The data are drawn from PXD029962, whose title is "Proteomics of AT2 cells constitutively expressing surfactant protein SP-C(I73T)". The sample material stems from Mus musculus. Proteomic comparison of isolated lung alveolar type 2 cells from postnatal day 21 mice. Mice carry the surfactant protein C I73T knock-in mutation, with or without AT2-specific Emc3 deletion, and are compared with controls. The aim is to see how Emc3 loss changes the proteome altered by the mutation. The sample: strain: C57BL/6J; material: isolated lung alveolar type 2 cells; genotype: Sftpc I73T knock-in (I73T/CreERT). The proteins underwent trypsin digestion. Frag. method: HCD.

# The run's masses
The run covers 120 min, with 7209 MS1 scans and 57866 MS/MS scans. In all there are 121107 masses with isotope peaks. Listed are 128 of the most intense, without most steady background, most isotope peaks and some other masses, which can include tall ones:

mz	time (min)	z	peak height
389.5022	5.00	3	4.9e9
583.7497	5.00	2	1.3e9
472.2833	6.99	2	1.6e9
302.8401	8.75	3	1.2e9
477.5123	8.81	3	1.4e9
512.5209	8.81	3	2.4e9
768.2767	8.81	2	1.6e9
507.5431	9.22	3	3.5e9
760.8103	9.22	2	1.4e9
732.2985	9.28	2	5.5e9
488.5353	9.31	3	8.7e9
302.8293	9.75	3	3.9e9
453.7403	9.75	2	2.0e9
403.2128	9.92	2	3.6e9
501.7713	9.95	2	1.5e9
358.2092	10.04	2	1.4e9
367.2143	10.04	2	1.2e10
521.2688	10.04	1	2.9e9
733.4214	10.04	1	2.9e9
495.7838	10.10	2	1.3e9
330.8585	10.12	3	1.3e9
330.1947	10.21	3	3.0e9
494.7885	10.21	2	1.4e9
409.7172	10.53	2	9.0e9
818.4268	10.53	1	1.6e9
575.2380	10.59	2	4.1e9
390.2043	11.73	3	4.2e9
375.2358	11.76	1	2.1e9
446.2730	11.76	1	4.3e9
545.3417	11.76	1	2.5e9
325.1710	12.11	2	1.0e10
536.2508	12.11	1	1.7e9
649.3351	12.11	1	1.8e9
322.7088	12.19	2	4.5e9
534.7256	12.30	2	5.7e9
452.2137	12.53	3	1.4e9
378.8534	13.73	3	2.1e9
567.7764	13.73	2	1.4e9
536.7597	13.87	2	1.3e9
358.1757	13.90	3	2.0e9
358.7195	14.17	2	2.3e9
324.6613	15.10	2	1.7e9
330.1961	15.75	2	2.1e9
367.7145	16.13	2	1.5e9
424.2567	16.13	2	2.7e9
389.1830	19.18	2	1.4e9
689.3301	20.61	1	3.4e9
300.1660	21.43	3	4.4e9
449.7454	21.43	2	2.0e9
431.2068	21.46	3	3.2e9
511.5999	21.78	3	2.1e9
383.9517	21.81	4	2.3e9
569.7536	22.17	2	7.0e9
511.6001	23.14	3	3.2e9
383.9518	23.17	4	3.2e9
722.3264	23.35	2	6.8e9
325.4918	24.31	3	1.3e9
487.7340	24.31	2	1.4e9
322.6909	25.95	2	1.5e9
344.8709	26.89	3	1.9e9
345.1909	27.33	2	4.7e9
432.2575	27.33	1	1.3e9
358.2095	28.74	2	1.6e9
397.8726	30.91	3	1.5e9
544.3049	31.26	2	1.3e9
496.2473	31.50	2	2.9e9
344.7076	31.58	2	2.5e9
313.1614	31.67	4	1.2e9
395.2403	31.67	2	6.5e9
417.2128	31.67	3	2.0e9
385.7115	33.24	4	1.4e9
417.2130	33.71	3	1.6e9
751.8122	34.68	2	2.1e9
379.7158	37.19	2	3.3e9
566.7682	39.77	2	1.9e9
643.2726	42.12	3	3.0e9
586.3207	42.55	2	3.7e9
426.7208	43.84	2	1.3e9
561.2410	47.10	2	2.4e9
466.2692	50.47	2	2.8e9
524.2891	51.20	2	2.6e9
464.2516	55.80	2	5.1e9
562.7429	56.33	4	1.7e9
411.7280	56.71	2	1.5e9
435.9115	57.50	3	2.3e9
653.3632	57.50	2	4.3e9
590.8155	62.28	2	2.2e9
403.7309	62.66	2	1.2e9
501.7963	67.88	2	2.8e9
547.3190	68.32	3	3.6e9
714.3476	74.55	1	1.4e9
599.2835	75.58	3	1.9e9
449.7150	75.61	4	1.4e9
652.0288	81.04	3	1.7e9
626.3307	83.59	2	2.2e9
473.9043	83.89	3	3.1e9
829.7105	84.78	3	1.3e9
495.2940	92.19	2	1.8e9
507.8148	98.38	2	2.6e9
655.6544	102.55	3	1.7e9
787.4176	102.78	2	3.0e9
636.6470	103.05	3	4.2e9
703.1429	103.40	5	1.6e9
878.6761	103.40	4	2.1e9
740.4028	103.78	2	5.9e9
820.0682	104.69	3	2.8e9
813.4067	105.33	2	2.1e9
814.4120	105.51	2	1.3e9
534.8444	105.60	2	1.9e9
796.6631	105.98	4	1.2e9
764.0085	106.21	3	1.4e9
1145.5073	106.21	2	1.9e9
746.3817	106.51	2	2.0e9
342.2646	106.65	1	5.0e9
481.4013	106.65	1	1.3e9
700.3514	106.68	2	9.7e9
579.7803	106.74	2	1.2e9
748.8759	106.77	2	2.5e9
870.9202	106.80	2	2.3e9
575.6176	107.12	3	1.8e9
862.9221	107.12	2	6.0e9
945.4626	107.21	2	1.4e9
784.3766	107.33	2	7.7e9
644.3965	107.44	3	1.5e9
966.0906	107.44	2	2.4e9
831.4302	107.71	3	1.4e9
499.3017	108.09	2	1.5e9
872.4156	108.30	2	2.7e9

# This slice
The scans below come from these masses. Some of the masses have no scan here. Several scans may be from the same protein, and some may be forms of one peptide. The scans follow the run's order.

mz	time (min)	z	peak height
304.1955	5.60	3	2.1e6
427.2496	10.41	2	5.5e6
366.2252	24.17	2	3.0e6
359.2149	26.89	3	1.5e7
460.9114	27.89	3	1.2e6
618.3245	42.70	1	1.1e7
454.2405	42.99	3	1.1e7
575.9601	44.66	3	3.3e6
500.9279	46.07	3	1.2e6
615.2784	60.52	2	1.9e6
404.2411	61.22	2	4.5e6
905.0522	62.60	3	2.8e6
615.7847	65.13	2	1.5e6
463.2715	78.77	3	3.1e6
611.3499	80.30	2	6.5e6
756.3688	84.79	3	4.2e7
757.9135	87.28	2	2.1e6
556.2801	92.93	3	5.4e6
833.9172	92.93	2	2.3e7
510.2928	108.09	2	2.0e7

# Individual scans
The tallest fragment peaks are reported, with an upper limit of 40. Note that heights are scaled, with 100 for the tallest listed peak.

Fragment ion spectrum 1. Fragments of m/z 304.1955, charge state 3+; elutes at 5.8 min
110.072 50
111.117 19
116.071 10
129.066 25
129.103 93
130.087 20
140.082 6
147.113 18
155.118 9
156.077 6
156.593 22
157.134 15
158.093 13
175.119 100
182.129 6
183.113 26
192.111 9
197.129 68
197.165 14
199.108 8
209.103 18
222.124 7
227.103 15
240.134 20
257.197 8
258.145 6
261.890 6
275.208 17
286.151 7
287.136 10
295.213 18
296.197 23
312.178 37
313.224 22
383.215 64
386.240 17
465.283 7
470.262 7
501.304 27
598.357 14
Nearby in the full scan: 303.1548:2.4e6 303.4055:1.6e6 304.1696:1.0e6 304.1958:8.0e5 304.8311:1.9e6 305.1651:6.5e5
Ion assignments:
- y1, 147.113
- y2, 275.208
- y4, 501.304
- y5, 598.357
- b3, 313.224
- y1-H2O, 129.103
- y1-NH3, 130.087
- y2-H2O, 257.197
- y3-H2O, 386.240
- b2-H2O, 182.129
- b2-NH3, 183.113
- b3-H2O, 295.213
- b3-NH3, 296.197
- b4-NH3^2+, 197.129
Candidates: {"KALPPEKK": "99%"}

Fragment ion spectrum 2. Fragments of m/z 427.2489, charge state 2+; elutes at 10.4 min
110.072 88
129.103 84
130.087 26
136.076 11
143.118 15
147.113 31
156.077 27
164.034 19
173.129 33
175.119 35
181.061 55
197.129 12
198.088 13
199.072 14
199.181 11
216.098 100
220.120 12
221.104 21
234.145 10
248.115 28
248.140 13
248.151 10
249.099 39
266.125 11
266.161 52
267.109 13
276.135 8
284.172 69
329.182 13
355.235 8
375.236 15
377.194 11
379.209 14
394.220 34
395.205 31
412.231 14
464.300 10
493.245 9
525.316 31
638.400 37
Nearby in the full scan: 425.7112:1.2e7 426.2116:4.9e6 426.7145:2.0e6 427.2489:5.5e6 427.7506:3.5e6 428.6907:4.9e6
Ion assignments:
- y1, 147.113
- y2, 284.172
- y3, 412.231
- y4, 525.316
- y5, 638.400
- b2, 216.098
- b3, 329.182
- y1-H2O, 129.103
- y1-NH3, 130.087
- y2-H2O, 266.161
- y3-H2O, 394.220
- y3-NH3, 395.205
- b2-H2O, 198.088
- b2-NH3, 199.072
- internal-QH, 266.125
- internal-QLI, 355.235
- internal-IQH, 379.209
- immonium H, 110.072
Candidates: {"SQLIQHK": "99%"}

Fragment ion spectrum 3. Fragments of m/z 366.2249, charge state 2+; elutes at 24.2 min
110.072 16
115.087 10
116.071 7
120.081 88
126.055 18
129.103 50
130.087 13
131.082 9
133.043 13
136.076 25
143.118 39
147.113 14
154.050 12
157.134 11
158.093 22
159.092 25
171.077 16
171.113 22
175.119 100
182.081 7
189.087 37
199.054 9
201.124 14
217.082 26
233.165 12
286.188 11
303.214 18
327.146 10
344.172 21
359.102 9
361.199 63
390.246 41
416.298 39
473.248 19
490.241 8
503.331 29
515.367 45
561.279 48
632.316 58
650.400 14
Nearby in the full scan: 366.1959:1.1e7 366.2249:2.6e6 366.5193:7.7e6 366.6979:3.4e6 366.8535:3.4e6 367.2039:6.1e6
Ion assignments: none made
Candidates: unknown

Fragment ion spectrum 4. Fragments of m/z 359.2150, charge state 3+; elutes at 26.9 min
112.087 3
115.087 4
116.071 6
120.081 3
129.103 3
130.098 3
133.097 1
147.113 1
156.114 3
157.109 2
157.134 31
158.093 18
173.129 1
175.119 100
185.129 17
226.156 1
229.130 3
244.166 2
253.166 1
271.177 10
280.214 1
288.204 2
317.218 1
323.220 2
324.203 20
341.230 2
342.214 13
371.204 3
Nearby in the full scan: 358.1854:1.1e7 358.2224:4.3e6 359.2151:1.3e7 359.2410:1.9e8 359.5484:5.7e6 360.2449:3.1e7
Ion assignments: none made
Candidates: none found

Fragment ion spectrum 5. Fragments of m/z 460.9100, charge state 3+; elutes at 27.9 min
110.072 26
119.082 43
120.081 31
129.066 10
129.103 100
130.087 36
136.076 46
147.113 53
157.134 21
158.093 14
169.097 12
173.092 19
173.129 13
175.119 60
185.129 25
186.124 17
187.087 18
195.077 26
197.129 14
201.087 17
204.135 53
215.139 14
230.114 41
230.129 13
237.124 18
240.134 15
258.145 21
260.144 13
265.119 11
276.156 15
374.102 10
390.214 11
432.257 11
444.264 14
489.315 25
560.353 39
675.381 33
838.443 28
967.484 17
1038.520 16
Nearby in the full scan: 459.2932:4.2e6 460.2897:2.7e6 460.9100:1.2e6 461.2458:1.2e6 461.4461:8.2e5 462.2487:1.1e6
Ion assignments:
- y1, 175.119
- y4, 489.315
- y5, 560.353
- y6, 675.381
- y7, 838.443
- y8, 967.484
- y9, 1038.520
- b2, 230.114
- y1-NH3, 158.093
- internal-ASV-H2O, 240.134
- internal-ASV, 258.145
- immonium Y, 136.076
Candidates: {"TQIAEYDASVKR": "99%"}

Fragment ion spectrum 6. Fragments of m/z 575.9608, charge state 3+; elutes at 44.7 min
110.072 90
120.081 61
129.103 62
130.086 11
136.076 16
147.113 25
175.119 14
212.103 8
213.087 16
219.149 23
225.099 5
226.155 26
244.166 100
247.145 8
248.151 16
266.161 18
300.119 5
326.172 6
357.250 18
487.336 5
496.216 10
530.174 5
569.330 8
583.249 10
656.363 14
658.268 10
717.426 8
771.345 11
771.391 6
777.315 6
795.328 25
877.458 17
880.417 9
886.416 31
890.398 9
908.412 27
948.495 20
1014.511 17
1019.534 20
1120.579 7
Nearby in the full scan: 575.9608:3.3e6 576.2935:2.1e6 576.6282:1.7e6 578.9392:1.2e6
Ion assignments:
- y1, 175.119
- y4, 487.336
- y6, 717.426
- y7, 877.458
- y8, 948.495
- y9, 1019.534
- y10, 1120.579
- b2, 247.145
- a2, 219.149
- immonium F, 120.081
Candidates: {"VFSANSTAAC(+57.02)TELAKR": "99%"}

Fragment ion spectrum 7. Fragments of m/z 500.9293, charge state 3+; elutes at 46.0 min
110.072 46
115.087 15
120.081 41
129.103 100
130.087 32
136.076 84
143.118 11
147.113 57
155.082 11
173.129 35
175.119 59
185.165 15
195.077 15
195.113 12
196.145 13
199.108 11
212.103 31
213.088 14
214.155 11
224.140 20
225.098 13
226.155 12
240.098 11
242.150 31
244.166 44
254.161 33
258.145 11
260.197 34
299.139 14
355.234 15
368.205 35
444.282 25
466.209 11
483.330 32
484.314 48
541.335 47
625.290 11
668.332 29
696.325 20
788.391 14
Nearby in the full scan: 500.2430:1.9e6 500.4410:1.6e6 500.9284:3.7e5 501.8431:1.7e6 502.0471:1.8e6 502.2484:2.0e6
Ion assignments:
- y1, 147.113
- y2, 260.197
- y4, 444.282
- y5, 541.335
- b2, 254.161
- b3, 368.205
- b5, 625.290
- b6, 696.325
- y1-H2O, 129.103
- y1-NH3, 130.087
- a6, 668.332
- immonium Y, 136.076
Candidates: {"RPNPC(+57.02)AYTPPSLK": "99%"}

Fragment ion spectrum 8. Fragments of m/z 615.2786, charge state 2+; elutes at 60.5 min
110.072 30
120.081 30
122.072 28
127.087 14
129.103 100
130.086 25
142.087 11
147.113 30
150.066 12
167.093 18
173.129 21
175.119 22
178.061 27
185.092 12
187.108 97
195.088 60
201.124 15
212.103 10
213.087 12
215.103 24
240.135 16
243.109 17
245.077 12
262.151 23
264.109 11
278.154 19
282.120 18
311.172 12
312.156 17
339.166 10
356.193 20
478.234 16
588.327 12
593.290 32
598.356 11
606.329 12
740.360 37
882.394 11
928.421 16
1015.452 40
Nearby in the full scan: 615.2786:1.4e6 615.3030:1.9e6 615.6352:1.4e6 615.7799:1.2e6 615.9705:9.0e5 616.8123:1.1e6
Ion assignments:
- y1, 175.119
- y2, 262.151
- y5, 593.290
- y6, 740.360
- y8, 928.421
- y9, 1015.452
- b2, 215.103
- a2, 187.108
- immonium F, 120.081
Candidates: {"DVSGMFTTESR": "99%"}

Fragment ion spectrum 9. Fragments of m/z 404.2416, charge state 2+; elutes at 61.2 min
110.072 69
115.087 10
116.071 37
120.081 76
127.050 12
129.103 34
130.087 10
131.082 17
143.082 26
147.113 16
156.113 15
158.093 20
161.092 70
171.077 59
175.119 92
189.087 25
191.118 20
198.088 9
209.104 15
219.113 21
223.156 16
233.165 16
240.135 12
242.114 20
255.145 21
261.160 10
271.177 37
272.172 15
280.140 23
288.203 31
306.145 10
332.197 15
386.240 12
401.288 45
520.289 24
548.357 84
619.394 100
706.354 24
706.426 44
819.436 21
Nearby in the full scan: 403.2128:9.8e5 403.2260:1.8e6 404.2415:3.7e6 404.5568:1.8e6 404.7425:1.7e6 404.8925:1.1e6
Ion assignments:
- y1, 175.119
- y2, 288.203
- y3, 401.288
- y4, 548.357
- y5, 619.394
- y6, 706.426
- b2, 189.087
- y1-NH3, 158.093
- y2-NH3, 271.177
- b2-H2O, 171.077
- b3-H2O, 242.114
- a2, 161.092
- internal-AF-CO, 191.118
- internal-AF, 219.113
- internal-FI-CO, 233.165
- internal-FI, 261.160
- internal-SAF, 306.145
- internal-AFI, 332.197
- immonium F, 120.081
Candidates: {"TSAFILR": "99%"}

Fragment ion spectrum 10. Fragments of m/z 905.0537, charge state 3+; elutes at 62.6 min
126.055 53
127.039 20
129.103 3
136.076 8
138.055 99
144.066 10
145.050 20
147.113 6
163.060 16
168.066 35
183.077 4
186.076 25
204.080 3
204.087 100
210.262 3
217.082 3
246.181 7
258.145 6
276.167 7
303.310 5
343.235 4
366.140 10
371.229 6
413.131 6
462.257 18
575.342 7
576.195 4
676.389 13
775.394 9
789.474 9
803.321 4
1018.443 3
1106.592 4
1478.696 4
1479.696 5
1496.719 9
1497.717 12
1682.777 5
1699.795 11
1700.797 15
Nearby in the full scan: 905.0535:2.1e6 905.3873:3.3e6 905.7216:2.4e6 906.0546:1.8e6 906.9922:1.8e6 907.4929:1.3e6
Ion assignments:
- y1, 147.113
- y2, 246.181
- y4, 462.257
- y5, 575.342
- y6, 676.389
- y7, 789.474
- y1-H2O, 129.103
- b2-H2O, 183.077
- b4-H2O, 413.131
- b5-H2O, 576.195
- b7-H2O, 803.321
- b9-NH3, 1018.443
- HexNAc fragment oxonium, 138.055
- HexNAc fragment oxonium, 144.066
- HexNAc-2H2O oxonium, 168.066
- HexNAc-H2O oxonium, 186.076
- HexNAc oxonium, 204.087
- HexHexNAc oxonium, 366.140
- Y0, 1496.719
- Y1, 1699.795
- internal-SE, 217.082
- immonium Y, 136.076
- Y0 isotope, 1497.717
- Y1 isotope, 1700.797
Candidates: {"EADDYN(+1216.42)LTISEVK": "90%"}

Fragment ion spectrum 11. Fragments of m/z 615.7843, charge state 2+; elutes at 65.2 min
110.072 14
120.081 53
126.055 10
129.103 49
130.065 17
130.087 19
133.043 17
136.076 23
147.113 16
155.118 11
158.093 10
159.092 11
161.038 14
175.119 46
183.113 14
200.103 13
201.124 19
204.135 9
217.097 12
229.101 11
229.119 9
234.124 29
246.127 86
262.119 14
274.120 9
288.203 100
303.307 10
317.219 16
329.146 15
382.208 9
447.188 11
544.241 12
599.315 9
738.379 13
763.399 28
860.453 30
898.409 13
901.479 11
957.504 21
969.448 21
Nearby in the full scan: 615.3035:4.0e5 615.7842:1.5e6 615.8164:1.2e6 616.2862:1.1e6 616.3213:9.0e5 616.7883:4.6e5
Ion assignments:
- y1, 175.119
- y2, 288.203
- y6, 738.379
- y7, 898.409
- y8, 969.448
- b2, 262.119
- y1-NH3, 158.093
- a2, 234.124
- immonium F, 120.081
- immonium C(cam), 133.043
- immonium Y, 136.076
Candidates: {"NFAC(+57.02)YTADIR": "99%"}
Apparently also in the isolation window: C(+57.02)IPPPYADLGK (2+, m/z 615.82): y1 147.113, y2 204.135, b2 274.120, y3 317.219, y7 763.399, y8 860.453, y9 957.504

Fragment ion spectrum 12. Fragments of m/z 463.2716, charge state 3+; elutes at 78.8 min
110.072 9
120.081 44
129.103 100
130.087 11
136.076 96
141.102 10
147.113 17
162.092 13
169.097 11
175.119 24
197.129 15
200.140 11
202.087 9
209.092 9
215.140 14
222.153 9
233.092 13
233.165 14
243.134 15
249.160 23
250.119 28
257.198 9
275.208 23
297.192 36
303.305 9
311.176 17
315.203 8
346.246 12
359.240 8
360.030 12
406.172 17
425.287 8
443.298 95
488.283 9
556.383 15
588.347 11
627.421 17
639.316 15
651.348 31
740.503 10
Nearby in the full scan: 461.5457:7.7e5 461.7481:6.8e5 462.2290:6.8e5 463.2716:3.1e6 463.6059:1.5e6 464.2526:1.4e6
Ion assignments:
- y1, 147.113
- y2, 275.208
- y3, 346.246
- y4, 443.298
- y4^2+, 222.153
- y5, 556.383
- y6, 627.421
- y7, 740.503
- b3, 406.172
- y1-H2O, 129.103
- y1-NH3, 130.087
- y2-H2O, 257.198
- y4-H2O, 425.287
- a2, 250.119
- internal-PA-CO, 141.102
- internal-PA, 169.097
- internal-AK, 200.140
- internal-LE-CO, 215.140
- internal-LE, 243.134
- internal-PAK, 297.192
- immonium Y, 136.076
Candidates: {"NYQLELALPAKK": "99%"}

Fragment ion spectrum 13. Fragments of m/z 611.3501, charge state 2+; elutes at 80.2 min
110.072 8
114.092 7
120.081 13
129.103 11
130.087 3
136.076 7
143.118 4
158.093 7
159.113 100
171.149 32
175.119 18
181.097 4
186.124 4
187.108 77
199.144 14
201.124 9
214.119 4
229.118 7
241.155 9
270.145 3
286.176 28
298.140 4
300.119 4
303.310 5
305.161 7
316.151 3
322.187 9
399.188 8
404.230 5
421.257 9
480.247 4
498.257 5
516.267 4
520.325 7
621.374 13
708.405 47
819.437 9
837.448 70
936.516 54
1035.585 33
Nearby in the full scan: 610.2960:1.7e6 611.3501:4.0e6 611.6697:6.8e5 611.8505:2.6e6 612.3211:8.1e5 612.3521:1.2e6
Ion assignments:
- y1, 175.119
- y2, 322.187
- y3, 421.257
- y4, 520.325
- y5, 621.374
- y6, 708.405
- y7, 837.448
- y8, 936.516
- y9, 1035.585
- b2, 187.108
- b3, 286.176
- y1-NH3, 158.093
- y2-NH3, 305.161
- y3-NH3, 404.230
- y7-H2O, 819.437
- a2, 159.113
- internal-VV-CO, 171.149
- internal-VV, 199.144
- internal-TV, 201.124
- internal-VE, 229.118
- internal-VES-H2O, 298.140
- internal-VES, 316.151
- immonium F, 120.081
Candidates: {"SVVVESTVVFR": "99%"}

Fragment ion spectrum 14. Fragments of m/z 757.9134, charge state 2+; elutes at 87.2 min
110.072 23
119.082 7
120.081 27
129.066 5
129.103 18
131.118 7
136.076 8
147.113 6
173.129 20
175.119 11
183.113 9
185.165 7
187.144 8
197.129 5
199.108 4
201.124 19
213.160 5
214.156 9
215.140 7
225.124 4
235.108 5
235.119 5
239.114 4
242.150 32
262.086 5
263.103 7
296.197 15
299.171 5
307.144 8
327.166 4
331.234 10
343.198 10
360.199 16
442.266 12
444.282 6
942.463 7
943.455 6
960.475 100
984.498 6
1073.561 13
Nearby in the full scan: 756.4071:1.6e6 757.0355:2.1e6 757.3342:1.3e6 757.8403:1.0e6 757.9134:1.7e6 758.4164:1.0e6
Ion assignments:
- y1, 175.119
- y3, 360.199
- y9, 960.475
- y10, 1073.561
- b2, 201.124
- b4, 442.266
- y9-H2O, 942.463
- y9-NH3, 943.455
- b2-H2O, 183.113
- b3-H2O, 296.197
- a2, 173.129
- internal-TL-CO, 187.144
- internal-TL-H2O, 197.129
- internal-PT, 199.108
- internal-LQ-CO, 214.156
- internal-TL, 215.140
- internal-LQ, 242.150
- internal-TLQ, 343.198
Candidates: {"VTLQIPTSSLDANR": "90%"}

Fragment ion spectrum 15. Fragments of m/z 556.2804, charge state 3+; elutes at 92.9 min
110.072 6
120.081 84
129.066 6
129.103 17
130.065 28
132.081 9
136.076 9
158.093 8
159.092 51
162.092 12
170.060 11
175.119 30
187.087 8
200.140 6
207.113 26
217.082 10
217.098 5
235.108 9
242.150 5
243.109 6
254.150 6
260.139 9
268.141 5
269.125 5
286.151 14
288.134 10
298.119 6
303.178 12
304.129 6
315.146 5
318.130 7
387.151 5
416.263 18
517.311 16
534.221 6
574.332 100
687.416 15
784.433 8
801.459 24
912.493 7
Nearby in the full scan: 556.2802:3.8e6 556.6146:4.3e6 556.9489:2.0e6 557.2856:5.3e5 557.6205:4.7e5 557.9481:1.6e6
Ion assignments:
- y1, 175.119
- y2, 303.178
- y3, 416.263
- y4, 517.311
- y5, 574.332
- y6, 687.416
- y7, 801.459
- b2, 235.108
- y1-NH3, 158.093
- y2-NH3, 286.151
- y7-NH3, 784.433
- y8-NH3, 912.493
- b2-H2O, 217.098
- b3-H2O, 304.129
- b5-H2O, 534.221
- a2, 207.113
- internal-SE, 217.082
- internal-LQ, 242.150
- internal-QN, 243.109
- internal-TW-CO, 260.139
- internal-TW, 288.134
- internal-WQ, 315.146
- internal-SET, 318.130
- immonium F, 120.081
- immonium W, 159.092
Candidates: {"FSSETWQNLGTLQR": "99%"}

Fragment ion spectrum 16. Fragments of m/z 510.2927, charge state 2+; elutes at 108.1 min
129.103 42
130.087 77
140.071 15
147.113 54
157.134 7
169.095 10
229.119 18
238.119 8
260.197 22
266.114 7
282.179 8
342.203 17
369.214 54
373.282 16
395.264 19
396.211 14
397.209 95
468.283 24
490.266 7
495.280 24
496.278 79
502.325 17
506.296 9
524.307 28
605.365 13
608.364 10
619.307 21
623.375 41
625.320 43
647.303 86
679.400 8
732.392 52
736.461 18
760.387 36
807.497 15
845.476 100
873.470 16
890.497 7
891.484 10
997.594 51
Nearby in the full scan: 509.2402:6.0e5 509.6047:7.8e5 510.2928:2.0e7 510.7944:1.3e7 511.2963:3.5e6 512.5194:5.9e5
Ion assignments:
- y1, 147.113
- y2, 260.197
- y3, 373.282
- y4, 502.325
- b6, 647.303
- b7, 760.387
- b8, 873.470
- y1-H2O, 129.103
- y1-NH3, 130.087
- a7, 732.392
- a8, 845.476
- internal-VEL, 342.203
Candidates: {"GITM(+15.99)VELIK": "60%"}

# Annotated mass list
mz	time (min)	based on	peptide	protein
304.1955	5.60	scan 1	KALPPEKK	Hnrnpu
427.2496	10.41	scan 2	SQLIQHK	Muc1
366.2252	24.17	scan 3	unknown	-
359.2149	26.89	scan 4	unknown	-
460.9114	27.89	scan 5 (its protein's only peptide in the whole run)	TQIAEYDASVKR	Ofd1 (rests on one peptide)
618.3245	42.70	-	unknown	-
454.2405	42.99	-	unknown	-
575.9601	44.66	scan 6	VFSANSTAAC(+57.02)TELAKR	Prpsap1
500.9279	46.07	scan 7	RPNPC(+57.02)AYTPPSLK	Ppp1r1b
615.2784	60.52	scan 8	DVSGMFTTESR	Cpsf1
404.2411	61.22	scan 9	TSAFILR	Gusb
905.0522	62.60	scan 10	EADDYN(+1216.42)LTISEVK	Muc1
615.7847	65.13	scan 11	NFAC(+57.02)YTADIR	Rigi
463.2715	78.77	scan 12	NYQLELALPAKK	Rigi
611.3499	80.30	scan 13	SVVVESTVVFR	Muc1
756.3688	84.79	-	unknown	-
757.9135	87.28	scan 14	VTLQIPTSSLDANR	Kif13b
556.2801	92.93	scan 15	FSSETWQNLGTLQR	Abhd14b
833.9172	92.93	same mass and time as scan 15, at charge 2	FSSETWQNLGTLQR	Abhd14b
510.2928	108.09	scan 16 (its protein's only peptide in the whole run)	GITM(+15.99)VELIK (uncertain)	Grip2, if the peptide is right (rests on one peptide)

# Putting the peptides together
- Scans 2, 10 and 13: 3 peptides of Mucin-1 (Muc1, Q02496). These scans cover residues 474-484, 495-501 and 503-515 of its 630 residues.
- Scans 11 and 12: 2 peptides of Antiviral innate immune response receptor RIG-I (Rigi, Q6Q899). These scans cover residues 246-257 and 816-825 of its 926 residues.